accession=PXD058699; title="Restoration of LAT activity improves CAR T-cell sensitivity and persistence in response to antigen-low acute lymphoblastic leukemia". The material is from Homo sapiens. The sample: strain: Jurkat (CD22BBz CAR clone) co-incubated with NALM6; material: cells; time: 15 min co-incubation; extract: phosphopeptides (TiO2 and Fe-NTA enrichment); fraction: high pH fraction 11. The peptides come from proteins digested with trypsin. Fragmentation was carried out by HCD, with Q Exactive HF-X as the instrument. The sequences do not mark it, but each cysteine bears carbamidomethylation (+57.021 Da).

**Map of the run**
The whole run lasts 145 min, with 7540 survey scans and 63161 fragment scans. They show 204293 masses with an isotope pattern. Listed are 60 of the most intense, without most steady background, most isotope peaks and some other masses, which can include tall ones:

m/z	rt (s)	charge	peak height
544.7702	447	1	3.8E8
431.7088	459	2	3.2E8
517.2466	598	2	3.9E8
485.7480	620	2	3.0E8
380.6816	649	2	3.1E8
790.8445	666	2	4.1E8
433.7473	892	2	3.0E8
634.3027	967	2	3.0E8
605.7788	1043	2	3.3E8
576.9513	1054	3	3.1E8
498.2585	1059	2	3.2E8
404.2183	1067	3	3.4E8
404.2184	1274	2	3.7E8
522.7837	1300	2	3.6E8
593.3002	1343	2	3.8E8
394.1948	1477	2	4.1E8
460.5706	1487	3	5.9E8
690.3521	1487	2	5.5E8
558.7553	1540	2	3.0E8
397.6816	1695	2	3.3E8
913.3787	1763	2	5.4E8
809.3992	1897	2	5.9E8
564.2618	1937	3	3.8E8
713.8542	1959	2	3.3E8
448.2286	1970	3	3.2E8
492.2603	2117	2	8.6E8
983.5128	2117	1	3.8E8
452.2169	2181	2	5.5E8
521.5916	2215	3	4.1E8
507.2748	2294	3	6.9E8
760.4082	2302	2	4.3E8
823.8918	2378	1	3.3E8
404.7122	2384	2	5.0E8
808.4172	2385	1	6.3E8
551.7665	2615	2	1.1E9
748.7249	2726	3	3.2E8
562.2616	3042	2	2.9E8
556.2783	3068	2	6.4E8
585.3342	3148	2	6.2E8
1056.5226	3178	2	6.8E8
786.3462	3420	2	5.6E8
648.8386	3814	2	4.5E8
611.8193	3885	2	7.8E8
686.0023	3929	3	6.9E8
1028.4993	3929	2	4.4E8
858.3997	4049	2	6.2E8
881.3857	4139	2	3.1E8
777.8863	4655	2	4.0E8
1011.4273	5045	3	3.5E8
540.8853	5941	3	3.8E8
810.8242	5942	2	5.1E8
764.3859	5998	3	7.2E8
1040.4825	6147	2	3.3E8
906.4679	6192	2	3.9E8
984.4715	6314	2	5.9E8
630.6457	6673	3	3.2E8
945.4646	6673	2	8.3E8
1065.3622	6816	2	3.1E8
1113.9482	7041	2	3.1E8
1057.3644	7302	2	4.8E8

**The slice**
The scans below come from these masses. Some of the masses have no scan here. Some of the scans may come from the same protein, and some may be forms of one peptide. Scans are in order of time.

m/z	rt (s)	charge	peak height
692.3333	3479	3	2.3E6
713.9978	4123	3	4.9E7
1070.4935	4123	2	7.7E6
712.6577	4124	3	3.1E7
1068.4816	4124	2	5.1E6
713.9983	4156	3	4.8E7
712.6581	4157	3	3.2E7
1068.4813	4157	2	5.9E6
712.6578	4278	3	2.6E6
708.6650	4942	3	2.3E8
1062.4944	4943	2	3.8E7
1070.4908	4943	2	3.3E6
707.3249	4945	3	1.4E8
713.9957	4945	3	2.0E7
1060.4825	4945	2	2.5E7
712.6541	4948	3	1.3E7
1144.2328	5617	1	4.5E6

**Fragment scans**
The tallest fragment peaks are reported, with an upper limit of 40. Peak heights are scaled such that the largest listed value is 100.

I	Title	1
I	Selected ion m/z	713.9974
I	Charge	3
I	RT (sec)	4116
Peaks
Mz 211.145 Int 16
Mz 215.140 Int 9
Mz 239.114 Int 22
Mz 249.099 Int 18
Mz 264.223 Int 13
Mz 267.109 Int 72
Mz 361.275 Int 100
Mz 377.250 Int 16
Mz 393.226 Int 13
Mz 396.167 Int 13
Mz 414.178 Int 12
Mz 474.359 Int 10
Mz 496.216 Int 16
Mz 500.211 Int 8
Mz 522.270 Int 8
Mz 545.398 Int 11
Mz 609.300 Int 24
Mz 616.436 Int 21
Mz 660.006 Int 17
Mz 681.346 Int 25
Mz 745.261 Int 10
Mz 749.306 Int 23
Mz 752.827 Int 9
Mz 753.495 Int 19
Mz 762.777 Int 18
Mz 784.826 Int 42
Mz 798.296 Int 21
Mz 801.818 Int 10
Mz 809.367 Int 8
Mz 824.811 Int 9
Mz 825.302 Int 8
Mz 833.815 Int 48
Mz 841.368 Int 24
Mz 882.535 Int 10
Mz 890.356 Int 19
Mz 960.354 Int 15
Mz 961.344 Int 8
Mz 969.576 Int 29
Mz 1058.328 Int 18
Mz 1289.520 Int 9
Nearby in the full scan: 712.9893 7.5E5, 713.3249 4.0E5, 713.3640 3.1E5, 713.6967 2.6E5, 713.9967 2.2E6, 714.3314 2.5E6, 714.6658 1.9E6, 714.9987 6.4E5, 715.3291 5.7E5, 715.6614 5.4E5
Explained peaks:
- 264.22: y2 +LK[Label:2H(4)]
- 361.28: y3 +P
- 474.36: y4 +I
- 545.40: y5 +A
- 616.44: y6 +A
- 753.50: y7 +H
- 377.25: y7(2+)
- 882.54: y8 +E
- 969.58: y9 +S
- 267.11: b2 +HE
- 414.18: b3 +F
- 1058.33: b8
- 762.78: b12(2+)
- 798.30: b13(2+) +A
- 833.82: b14(2+) +A
- 890.36: b15(2+) +I
- 249.10: b2-H2O
- 396.17: b3-H2O
- 745.26: b6-H3PO4
- 960.35: b8-H3PO4
- 1289.52: b11-H3PO4
- 749.31: b13-H3PO4(2+)
- 784.83: b14-H3PO4(2+)
- 824.81: b14-H2O(2+)
- 825.30: b14-NH3(2+)
- 841.37: b15-H3PO4(2+)
- 239.11: a2
- 211.15: internal-IP
- 393.23: internal-HAAI
Proposed peptide: HEFM[Oxidation]S[Phospho]DTNLSEHAAIPLK[Label:2H(4)] (0.80); else HEFM[Oxidation]SDT[Phospho]NLSEHAAIPLK[Label:2H(4)] (0.15)
Source protein: Dedicator of cytokinesis protein 2 (DOCK2, Q92608)

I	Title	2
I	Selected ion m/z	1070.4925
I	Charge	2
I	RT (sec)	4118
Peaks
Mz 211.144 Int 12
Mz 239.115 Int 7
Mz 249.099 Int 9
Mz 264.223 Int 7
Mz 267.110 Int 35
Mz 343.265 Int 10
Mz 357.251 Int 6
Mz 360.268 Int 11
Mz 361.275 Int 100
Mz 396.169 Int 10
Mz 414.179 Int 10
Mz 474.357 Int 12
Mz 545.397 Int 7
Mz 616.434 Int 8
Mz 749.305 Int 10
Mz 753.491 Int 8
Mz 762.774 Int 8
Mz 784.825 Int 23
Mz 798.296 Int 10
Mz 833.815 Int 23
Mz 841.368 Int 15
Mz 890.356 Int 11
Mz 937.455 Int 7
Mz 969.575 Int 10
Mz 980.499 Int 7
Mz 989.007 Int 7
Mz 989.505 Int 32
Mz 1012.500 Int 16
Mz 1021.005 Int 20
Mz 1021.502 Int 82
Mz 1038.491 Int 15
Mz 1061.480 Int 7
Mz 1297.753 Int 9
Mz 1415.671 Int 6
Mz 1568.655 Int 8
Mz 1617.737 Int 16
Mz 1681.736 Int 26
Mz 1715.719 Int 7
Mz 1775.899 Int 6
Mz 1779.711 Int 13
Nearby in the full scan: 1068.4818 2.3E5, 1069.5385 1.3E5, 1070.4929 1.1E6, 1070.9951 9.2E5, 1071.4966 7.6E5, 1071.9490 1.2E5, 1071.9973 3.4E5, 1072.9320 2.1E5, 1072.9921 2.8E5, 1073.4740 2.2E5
Explained peaks:
- 264.22: y2 +LK[Label:2H(4)]
- 361.28: y3 +P
- 474.36: y4 +I
- 545.40: y5 +A
- 616.43: y6 +A
- 753.49: y7 +H
- 969.58: y9 +SE
- 1297.75: y12 +TNL
- 267.11: b2 +HE
- 414.18: b3 +F
- 762.77: b12(2+)
- 798.30: b13(2+) +A
- 833.82: b14(2+) +A
- 1779.71: b15 +I
- 890.36: b15(2+)
- 343.27: y3-H2O
- 1775.90: y16-H3PO4
- 249.10: b2-H2O
- 396.17: b3-H2O
- 749.31: b13-H3PO4(2+)
- 1568.66: b14-H3PO4
- 784.83: b14-H3PO4(2+)
- 1681.74: b15-H3PO4
- 1715.72: b15-CH4SO
- 841.37: b15-H3PO4(2+)
- 239.12: a2
- 1021.50: prec-H3PO4(2+)
- 1038.49: prec-CH4SO(2+)
- 1061.48: prec-H2O(2+)
- 211.14: internal-IP
Proposed peptide: HEFM[Oxidation]S[Phospho]DTNLSEHAAIPLK[Label:2H(4)] (0.95)
Source protein: Dedicator of cytokinesis protein 2 (DOCK2, Q92608)

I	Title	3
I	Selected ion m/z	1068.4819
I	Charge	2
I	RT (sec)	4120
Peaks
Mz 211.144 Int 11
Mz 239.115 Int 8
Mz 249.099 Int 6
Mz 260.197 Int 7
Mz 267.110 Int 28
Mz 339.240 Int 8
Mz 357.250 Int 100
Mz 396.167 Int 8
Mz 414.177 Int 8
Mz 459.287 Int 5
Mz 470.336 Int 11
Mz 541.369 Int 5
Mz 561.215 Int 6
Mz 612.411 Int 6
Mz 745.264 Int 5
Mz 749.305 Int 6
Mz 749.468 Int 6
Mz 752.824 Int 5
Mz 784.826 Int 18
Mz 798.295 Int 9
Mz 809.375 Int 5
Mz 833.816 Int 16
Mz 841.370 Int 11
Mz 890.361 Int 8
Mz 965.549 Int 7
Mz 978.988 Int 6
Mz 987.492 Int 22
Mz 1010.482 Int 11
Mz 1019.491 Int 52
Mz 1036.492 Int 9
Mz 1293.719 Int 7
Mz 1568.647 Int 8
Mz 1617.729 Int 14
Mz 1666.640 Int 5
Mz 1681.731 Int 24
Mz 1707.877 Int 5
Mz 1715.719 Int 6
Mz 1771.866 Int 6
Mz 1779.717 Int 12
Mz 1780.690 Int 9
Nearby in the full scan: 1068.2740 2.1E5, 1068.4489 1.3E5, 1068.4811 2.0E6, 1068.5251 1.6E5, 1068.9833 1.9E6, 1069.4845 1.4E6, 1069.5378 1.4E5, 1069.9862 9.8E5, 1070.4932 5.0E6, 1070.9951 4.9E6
Relative to scan 2, this peptide measures about 4.02 Da lighter. Recurring here: scan 2's b2, b3, b13(2+), b14(2+), b15 and b15(2+). Shifted by that mass: that scan's y2 to 260.20, y3 to 357.25, y4 to 470.34, y5 to 541.37, y6 to 612.41.
Explained peaks:
- 260.20: y2 +LK
- 357.25: y3 +P
- 470.34: y4 +I
- 541.37: y5 +A
- 612.41: y6 +A
- 749.47: y7 +H
- 965.55: y9 +SE
- 1293.72: y12 +TNL
- 267.11: b2 +HE
- 414.18: b3 +F
- 561.22: b4 +M[Oxidation]
- 798.30: b13(2+)
- 1666.64: b14 +A
- 833.82: b14(2+)
- 1779.72: b15 +I
- 890.36: b15(2+)
- 339.24: y3-H2O
- 1771.87: y16-H3PO4
- 249.10: b2-H2O
- 396.17: b3-H2O
- 745.26: b6-H3PO4
- 749.31: b13-H3PO4(2+)
- 1568.65: b14-H3PO4
- 784.83: b14-H3PO4(2+)
- 1681.73: b15-H3PO4
- 1715.72: b15-CH4SO
- 841.37: b15-H3PO4(2+)
- 239.12: a2
- 1019.49: prec-H3PO4(2+)
- 211.14: internal-IP
Proposed peptide: HEFM[Oxidation]S[Phospho]DTNLSEHAAIPLK (0.98)
Source protein: Dedicator of cytokinesis protein 2 (DOCK2, Q92608)

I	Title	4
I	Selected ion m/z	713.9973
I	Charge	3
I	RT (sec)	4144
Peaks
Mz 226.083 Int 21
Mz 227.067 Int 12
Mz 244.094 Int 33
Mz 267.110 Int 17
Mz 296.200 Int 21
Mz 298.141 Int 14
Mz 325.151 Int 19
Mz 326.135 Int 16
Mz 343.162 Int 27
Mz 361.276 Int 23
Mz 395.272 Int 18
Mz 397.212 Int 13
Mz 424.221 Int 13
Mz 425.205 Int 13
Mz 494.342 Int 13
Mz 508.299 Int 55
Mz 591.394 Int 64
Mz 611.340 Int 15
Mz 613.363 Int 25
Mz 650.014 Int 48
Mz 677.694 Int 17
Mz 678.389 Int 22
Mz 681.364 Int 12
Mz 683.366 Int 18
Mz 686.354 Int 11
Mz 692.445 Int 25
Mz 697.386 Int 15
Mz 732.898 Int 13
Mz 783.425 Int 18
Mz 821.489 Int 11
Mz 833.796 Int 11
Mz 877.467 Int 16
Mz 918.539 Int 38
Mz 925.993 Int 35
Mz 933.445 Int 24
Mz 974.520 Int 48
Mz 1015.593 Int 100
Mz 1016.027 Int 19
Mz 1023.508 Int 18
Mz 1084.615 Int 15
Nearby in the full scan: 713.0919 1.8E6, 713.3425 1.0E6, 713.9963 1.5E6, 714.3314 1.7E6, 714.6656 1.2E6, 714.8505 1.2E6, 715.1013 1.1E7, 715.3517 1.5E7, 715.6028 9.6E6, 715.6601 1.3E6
Explained peaks: no assignments
Proposed peptide: no peptide assigned

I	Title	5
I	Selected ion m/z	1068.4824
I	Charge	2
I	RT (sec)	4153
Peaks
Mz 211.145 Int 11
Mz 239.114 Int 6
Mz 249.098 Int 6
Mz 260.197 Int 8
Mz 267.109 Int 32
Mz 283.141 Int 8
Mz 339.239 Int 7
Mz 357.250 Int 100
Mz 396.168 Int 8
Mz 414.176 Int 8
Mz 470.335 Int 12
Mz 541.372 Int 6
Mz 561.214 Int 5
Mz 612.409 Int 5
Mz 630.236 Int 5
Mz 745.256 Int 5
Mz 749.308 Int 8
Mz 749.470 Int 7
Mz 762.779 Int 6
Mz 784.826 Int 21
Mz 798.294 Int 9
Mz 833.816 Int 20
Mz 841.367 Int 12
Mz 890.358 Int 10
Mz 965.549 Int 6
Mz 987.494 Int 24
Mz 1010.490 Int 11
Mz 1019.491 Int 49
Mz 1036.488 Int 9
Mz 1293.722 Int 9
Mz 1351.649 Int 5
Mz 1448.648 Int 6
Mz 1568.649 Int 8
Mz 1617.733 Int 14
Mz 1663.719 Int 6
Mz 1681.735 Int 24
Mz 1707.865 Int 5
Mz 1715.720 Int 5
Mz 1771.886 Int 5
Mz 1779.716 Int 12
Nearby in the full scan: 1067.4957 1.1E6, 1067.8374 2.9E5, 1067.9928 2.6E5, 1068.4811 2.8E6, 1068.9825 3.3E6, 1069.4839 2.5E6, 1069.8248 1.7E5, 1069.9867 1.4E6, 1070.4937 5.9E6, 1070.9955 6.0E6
The same precursor as scan 3. Shared peaks include scan 3's y2, y3, y4, y5, y6, y7, y9 and y12.
Explained peaks:
- 260.20: y2 +LK
- 357.25: y3 +P
- 470.34: y4 +I
- 541.37: y5 +A
- 612.41: y6 +A
- 749.47: y7 +H
- 965.55: y9 +SE
- 1293.72: y12 +TNL
- 267.11: b2 +HE
- 414.18: b3 +F
- 561.21: b4 +M[Oxidation]
- 762.78: b12(2+)
- 798.29: b13(2+) +A
- 833.82: b14(2+) +A
- 1779.72: b15 +I
- 890.36: b15(2+)
- 339.24: y3-H2O
- 1771.89: y16-H3PO4
- 249.10: b2-H2O
- 396.17: b3-H2O
- 630.24: b5-H3PO4
- 745.26: b6-H3PO4
- 749.31: b13-H3PO4(2+)
- 1568.65: b14-H3PO4
- 784.83: b14-H3PO4(2+)
- 1681.74: b15-H3PO4
- 1715.72: b15-CH4SO
- 841.37: b15-H3PO4(2+)
- 239.11: a2
- 1019.49: prec-H3PO4(2+)
- 211.15: internal-IP
Proposed peptide: HEFM[Oxidation]S[Phospho]DTNLSEHAAIPLK (0.98)
Source protein: Dedicator of cytokinesis protein 2 (DOCK2, Q92608)

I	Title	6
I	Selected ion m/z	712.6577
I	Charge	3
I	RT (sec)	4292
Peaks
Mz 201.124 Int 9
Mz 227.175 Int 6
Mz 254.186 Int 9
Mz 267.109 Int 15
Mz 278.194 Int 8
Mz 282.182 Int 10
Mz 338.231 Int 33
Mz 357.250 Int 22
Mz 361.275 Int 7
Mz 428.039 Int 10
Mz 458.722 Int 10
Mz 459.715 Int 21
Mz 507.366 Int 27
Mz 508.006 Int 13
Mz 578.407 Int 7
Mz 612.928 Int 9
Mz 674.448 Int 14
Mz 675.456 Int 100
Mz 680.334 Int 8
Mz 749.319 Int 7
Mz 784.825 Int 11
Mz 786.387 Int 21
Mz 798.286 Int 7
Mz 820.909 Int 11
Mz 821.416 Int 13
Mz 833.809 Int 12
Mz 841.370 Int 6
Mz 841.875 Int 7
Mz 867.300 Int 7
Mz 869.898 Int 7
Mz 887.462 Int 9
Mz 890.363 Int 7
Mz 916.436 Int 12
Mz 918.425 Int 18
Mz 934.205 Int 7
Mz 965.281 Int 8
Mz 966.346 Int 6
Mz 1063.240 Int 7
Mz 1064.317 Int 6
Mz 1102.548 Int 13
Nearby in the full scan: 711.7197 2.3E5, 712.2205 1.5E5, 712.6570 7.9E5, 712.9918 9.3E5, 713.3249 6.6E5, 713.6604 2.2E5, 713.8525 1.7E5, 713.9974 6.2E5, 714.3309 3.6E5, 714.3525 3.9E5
Explained peaks:
- 357.25: y3 +PLK
- 267.11: b2 +HE
- 798.29: b13(2+)
- 833.81: b14(2+) +A
- 890.36: b15(2+) +I
- 749.32: b13-H3PO4(2+)
- 784.83: b14-H3PO4(2+)
- 841.37: b15-H3PO4(2+)
- 841.88: b15-H3PO4(2+) iso1
Proposed peptide: HEFM[Oxidation]SDTNLS[Phospho]EHAAIPLK (0.35); else HEFM[Oxidation]S[Phospho]DTNLSEHAAIPLK (0.20); else HEFM[Oxidation]SDT[Phospho]NLSEHAAIPLK (0.05); else something unlisted (0.40)
Source protein: Dedicator of cytokinesis protein 2 (DOCK2, Q92608), if the peptide is right

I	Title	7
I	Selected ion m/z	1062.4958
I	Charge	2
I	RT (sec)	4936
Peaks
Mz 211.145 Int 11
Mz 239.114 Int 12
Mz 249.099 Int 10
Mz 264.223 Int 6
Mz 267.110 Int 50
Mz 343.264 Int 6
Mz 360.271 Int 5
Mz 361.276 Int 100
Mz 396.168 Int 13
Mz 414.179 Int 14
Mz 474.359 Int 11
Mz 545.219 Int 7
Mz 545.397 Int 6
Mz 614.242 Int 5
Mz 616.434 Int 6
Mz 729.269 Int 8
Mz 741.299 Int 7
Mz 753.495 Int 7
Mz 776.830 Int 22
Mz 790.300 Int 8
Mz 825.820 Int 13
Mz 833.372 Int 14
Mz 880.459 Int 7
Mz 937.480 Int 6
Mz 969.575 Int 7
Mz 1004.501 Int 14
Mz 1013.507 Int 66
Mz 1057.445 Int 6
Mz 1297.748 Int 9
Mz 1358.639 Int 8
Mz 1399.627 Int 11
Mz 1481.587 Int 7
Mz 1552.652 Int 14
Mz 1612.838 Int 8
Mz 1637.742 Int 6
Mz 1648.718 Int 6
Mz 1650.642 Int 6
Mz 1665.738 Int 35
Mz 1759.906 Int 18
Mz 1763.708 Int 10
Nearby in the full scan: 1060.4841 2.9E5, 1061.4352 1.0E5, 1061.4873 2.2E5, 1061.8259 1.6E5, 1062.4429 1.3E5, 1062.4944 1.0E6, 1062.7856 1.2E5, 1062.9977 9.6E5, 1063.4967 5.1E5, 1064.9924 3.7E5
Against scan 2, this peptide measures about 15.99 Da lighter. The peaks in common include that scan's y2, y3, y4, y5, y6, y7, y9 and y12. Shifted by that mass, divided by the ion's charge: scan 2's b13(2+) to 790.30, b14(2+) to 825.82, b15 to 1763.71.
Explained peaks:
- 264.22: y2 +LK[Label:2H(4)]
- 361.28: y3 +P
- 474.36: y4 +I
- 545.40: y5 +A
- 616.43: y6 +A
- 753.50: y7 +H
- 969.58: y9 +SE
- 1297.75: y12 +TNL
- 267.11: b2 +HE
- 414.18: b3 +F
- 545.22: b4 +M
- 790.30: b13(2+)
- 1650.64: b14 +A
- 825.82: b14(2+)
- 1763.71: b15 +I
- 343.26: y3-H2O
- 1612.84: y15-H3PO4
- 1759.91: y16-H3PO4
- 880.46: y16-H3PO4(2+)
- 249.10: b2-H2O
- 396.17: b3-H2O
- 614.24: b5-H3PO4
- 729.27: b6-H3PO4
- 1057.45: b9-H3PO4
- 1552.65: b14-H3PO4
- 776.83: b14-H3PO4(2+)
- 1665.74: b15-H3PO4
- 833.37: b15-H3PO4(2+)
- 239.11: a2
- 1013.51: prec-H3PO4(2+)
- 211.15: internal-IP
Proposed peptide: HEFMS[Phospho]DTNLSEHAAIPLK[Label:2H(4)] (0.98)
Source protein: Dedicator of cytokinesis protein 2 (DOCK2, Q92608)

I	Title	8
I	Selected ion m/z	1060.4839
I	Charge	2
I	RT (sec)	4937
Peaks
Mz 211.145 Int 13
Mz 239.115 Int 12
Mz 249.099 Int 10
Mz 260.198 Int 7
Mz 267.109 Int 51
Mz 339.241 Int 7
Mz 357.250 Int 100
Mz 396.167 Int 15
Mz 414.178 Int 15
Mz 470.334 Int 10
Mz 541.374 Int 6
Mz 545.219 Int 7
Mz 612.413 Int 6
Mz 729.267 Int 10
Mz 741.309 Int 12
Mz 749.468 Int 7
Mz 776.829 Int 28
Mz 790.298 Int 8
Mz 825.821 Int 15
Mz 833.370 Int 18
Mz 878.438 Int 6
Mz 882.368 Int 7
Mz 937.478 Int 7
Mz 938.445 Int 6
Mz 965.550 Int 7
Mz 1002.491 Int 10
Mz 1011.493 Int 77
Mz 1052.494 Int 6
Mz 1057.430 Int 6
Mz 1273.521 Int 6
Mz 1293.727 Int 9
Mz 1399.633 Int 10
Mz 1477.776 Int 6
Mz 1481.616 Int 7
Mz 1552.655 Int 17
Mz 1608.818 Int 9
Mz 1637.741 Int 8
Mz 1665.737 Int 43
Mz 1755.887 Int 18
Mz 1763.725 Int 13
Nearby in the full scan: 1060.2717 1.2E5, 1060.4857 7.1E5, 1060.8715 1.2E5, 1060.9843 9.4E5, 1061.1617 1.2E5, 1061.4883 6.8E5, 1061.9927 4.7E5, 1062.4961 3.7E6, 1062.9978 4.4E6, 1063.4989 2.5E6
Against scan 7, the neutral mass is about 4.02 Da lighter. Recurring here: that scan's b2, b3, b4, b13(2+), b14(2+) and b15. Moved by the same mass: that scan's y2 to 260.20, y3 to 357.25, y4 to 470.33, y5 to 541.37, y6 to 612.41.
Explained peaks:
- 260.20: y2 +LK
- 357.25: y3 +P
- 470.33: y4 +I
- 541.37: y5 +A
- 612.41: y6 +A
- 749.47: y7 +H
- 965.55: y9 +SE
- 1293.73: y12 +TNL
- 267.11: b2 +HE
- 414.18: b3 +F
- 545.22: b4 +M
- 790.30: b13(2+)
- 825.82: b14(2+) +A
- 1763.73: b15 +I
- 882.37: b15(2+)
- 339.24: y3-H2O
- 1477.78: y14-H3PO4
- 1608.82: y15-H3PO4
- 1755.89: y16-H3PO4
- 878.44: y16-H3PO4(2+)
- 249.10: b2-H2O
- 396.17: b3-H2O
- 729.27: b6-H3PO4
- 1057.43: b9-H3PO4
- 1273.52: b11-H3PO4
- 1481.62: b13-H3PO4
- 741.31: b13-H3PO4(2+)
- 1552.66: b14-H3PO4
- 776.83: b14-H3PO4(2+)
- 1665.74: b15-H3PO4
- 833.37: b15-H3PO4(2+)
- 938.45: b17-H3PO4(2+)
- 239.12: a2
- 1011.49: prec-H3PO4(2+)
- 211.15: internal-IP
Proposed peptide: HEFMS[Phospho]DTNLSEHAAIPLK (0.95)
Source protein: Dedicator of cytokinesis protein 2 (DOCK2, Q92608)

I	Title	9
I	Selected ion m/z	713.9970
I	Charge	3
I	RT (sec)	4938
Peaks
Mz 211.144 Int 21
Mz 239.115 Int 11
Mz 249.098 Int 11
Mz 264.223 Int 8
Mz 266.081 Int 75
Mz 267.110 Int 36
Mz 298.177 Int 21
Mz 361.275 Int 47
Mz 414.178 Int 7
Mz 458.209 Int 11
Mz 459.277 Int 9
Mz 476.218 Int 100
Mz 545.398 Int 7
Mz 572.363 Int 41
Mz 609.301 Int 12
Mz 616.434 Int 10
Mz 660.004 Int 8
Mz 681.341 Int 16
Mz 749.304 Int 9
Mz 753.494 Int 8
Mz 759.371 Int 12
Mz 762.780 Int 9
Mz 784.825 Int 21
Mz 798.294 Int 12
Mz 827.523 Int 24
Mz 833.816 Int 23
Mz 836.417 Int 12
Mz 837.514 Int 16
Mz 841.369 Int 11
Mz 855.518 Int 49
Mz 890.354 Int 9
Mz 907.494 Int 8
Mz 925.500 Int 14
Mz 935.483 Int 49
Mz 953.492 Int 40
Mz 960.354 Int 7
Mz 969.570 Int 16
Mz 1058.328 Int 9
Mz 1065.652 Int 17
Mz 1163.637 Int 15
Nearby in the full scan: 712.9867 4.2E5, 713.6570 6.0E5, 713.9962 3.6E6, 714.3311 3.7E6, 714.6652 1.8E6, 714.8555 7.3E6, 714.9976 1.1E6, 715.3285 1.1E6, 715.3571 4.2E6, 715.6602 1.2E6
The same neutral mass as scan 2, at another charge, but 14 min later. The peaks in common include that scan's b14(2+), b15(2+), y2, y3, y5, y6, y7 and y9.
Explained peaks:
- 264.22: y2 +LK[Label:2H(4)]
- 361.28: y3 +P
- 545.40: y5 +AI
- 616.43: y6 +A
- 753.49: y7 +H
- 969.57: y9 +SE
- 267.11: b2 +HE
- 414.18: b3 +F
- 1058.33: b8
- 762.78: b12(2+)
- 798.29: b13(2+) +A
- 833.82: b14(2+) +A
- 890.35: b15(2+) +I
- 249.10: b2-H2O
- 960.35: b8-H3PO4
- 749.30: b13-H3PO4(2+)
- 784.83: b14-H3PO4(2+)
- 841.37: b15-H3PO4(2+)
- 239.12: a2
- 681.34: prec-H3PO4(3+)
Proposed peptide: HEFM[Oxidation]S[Phospho]DTNLSEHAAIPLK[Label:2H(4)] (0.80); else HEFM[Oxidation]SDT[Phospho]NLSEHAAIPLK[Label:2H(4)] (0.15)
Source protein: Dedicator of cytokinesis protein 2 (DOCK2, Q92608)

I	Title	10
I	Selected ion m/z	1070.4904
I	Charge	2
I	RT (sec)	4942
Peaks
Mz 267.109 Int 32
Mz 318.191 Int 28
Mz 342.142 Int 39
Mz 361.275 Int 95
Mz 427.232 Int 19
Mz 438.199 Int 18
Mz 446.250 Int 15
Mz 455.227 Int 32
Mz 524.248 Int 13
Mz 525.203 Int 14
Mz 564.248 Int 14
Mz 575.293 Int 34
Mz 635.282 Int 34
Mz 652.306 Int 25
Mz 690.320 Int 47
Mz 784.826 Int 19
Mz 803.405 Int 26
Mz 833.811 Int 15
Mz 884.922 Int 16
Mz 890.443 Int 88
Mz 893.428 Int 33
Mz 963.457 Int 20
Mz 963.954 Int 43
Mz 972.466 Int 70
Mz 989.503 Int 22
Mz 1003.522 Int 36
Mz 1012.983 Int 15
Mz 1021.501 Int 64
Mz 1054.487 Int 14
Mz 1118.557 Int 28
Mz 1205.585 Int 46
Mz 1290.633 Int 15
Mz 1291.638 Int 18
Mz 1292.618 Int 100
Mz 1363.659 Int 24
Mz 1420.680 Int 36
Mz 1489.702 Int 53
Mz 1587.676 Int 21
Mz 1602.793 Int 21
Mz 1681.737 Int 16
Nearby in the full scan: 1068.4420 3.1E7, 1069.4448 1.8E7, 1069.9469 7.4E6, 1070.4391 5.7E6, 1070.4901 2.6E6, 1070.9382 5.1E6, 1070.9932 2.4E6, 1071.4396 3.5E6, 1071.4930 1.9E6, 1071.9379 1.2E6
Explained peaks:
- 361.28: y3 +PLK[Label:2H(4)]
- 267.11: b2 +HE
- 833.81: b14(2+)
- 784.83: b14-H3PO4(2+)
- 1681.74: b15-H3PO4
- 1021.50: prec-H3PO4(2+)
Proposed peptide: HEFM[Oxidation]SDTNLS[Phospho]EHAAIPLK[Label:2H(4)] (0.20); else HEFM[Oxidation]S[Phospho]DTNLSEHAAIPLK[Label:2H(4)] (0.20); else something unlisted (0.60)
Source protein: Dedicator of cytokinesis protein 2 (DOCK2, Q92608), if the peptide is right

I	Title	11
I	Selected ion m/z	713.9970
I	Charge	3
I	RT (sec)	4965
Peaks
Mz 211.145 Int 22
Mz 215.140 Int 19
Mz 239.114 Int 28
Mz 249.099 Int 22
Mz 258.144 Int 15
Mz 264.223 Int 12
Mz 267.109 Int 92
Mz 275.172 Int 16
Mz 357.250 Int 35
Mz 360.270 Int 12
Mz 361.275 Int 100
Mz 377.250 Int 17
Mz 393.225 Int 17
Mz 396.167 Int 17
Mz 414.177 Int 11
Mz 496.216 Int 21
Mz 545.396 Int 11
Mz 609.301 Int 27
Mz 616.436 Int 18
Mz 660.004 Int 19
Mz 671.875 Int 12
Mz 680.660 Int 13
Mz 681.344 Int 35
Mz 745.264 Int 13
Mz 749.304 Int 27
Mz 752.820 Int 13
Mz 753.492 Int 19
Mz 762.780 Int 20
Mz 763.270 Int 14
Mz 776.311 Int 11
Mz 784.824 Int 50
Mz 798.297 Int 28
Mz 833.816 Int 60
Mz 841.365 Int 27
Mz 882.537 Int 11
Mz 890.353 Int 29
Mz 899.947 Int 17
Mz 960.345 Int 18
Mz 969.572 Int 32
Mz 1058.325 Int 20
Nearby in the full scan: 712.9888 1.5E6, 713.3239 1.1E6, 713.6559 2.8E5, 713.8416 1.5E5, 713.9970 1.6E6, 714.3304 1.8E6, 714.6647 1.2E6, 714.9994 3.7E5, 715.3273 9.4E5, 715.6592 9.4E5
The same neutral mass as scan 2, in a different charge state, but 14 min later. A modification may sit on another residue here, which would move the fragments between the two sites. Recurring here: scan 2's b14(2+), b15(2+), y2, y3, y5, y6, y7 and y9.
Explained peaks:
- 264.22: y2 +LK[Label:2H(4)]
- 361.28: y3 +P
- 545.40: y5 +AI
- 616.44: y6 +A
- 753.49: y7 +H
- 377.25: y7(2+)
- 882.54: y8 +E
- 969.57: y9 +S
- 267.11: b2 +HE
- 414.18: b3 +F
- 763.27: b6 +M[Oxidation]SD
- 1058.33: b8 +T[Phospho]N
- 762.78: b12(2+)
- 798.30: b13(2+) +A
- 833.82: b14(2+) +A
- 890.35: b15(2+) +I
- 249.10: b2-H2O
- 396.17: b3-H2O
- 745.26: b6-H2O
- 960.35: b8-H3PO4
- 749.30: b13-H3PO4(2+)
- 784.82: b14-H3PO4(2+)
- 841.37: b15-H3PO4(2+)
- 239.11: a2
- 681.34: prec-H3PO4(3+)
- 211.15: internal-IP
- 393.23: internal-HAAI
Proposed peptide: HEFM[Oxidation]SDT[Phospho]NLSEHAAIPLK[Label:2H(4)] (0.75); else HEFM[Oxidation]S[Phospho]DTNLSEHAAIPLK[Label:2H(4)] (0.20)
Source protein: Dedicator of cytokinesis protein 2 (DOCK2, Q92608)

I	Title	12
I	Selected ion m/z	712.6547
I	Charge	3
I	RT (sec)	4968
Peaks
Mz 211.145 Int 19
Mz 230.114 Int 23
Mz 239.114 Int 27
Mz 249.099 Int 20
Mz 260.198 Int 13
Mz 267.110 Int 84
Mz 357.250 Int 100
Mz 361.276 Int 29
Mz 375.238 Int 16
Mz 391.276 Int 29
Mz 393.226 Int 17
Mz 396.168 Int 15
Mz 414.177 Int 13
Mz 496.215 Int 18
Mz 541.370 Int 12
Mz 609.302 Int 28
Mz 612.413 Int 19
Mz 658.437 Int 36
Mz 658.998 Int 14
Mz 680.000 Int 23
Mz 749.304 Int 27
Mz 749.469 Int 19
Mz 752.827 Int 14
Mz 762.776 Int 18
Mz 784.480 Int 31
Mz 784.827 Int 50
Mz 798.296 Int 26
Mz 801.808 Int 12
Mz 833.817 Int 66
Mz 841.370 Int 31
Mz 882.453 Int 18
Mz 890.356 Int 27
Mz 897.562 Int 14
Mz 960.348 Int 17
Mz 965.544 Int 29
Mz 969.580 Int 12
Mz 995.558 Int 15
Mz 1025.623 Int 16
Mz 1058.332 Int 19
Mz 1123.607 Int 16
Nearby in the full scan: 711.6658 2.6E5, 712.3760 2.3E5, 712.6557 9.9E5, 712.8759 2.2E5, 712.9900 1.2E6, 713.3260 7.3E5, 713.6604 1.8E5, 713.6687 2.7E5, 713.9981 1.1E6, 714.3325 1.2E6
Same neutral mass as scan 3, at another charge, but 14 min later. Shared peaks include scan 3's b14(2+), b15(2+), y2, y3, y5, y6, y7 and y9.
Explained peaks:
- 260.20: y2 +LK
- 357.25: y3 +P
- 541.37: y5 +AI
- 612.41: y6 +A
- 749.47: y7 +H
- 375.24: y7(2+)
- 965.54: y9 +SE
- 267.11: b2 +HE
- 414.18: b3 +F
- 1058.33: b8
- 762.78: b12(2+)
- 798.30: b13(2+) +A
- 833.82: b14(2+) +A
- 890.36: b15(2+) +I
- 249.10: b2-H2O
- 396.17: b3-H2O
- 960.35: b8-H3PO4
- 749.30: b13-H3PO4(2+)
- 784.83: b14-H3PO4(2+)
- 841.37: b15-H3PO4(2+)
- 239.11: a2
- 680.00: prec-H3PO4(3+)
- 211.15: internal-IP
- 393.23: internal-HAAI
Proposed peptide: HEFM[Oxidation]S[Phospho]DTNLSEHAAIPLK (0.80); else HEFM[Oxidation]SDT[Phospho]NLSEHAAIPLK (0.20)
Source protein: Dedicator of cytokinesis protein 2 (DOCK2, Q92608)

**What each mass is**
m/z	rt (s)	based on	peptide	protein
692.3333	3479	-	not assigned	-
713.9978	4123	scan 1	HEFM[Oxidation]S[Phospho]DTNLSEHAAIPLK[Label:2H(4)] (site uncertain)	DOCK2
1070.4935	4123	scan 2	HEFM[Oxidation]S[Phospho]DTNLSEHAAIPLK[Label:2H(4)]	DOCK2
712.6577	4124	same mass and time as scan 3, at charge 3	HEFM[Oxidation]S[Phospho]DTNLSEHAAIPLK	DOCK2
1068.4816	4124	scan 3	HEFM[Oxidation]S[Phospho]DTNLSEHAAIPLK	DOCK2
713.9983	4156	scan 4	not assigned	-
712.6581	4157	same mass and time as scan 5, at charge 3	HEFM[Oxidation]S[Phospho]DTNLSEHAAIPLK	DOCK2
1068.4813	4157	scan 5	HEFM[Oxidation]S[Phospho]DTNLSEHAAIPLK	DOCK2
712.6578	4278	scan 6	HEFM[Oxidation]SDTNLS[Phospho]EHAAIPLK (only a guess)	DOCK2, if the peptide is right
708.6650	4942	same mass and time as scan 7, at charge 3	HEFMS[Phospho]DTNLSEHAAIPLK[Label:2H(4)]	DOCK2
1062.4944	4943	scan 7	HEFMS[Phospho]DTNLSEHAAIPLK[Label:2H(4)]	DOCK2
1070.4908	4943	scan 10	HEFM[Oxidation]SDTNLS[Phospho]EHAAIPLK[Label:2H(4)] (only a guess)	DOCK2, if the peptide is right
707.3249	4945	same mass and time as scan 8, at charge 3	HEFMS[Phospho]DTNLSEHAAIPLK	DOCK2
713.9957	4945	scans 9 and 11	HEFM[Oxidation]S[Phospho]DTNLSEHAAIPLK[Label:2H(4)] (site uncertain)	DOCK2
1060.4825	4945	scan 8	HEFMS[Phospho]DTNLSEHAAIPLK	DOCK2
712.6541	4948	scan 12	HEFM[Oxidation]S[Phospho]DTNLSEHAAIPLK (site uncertain)	DOCK2
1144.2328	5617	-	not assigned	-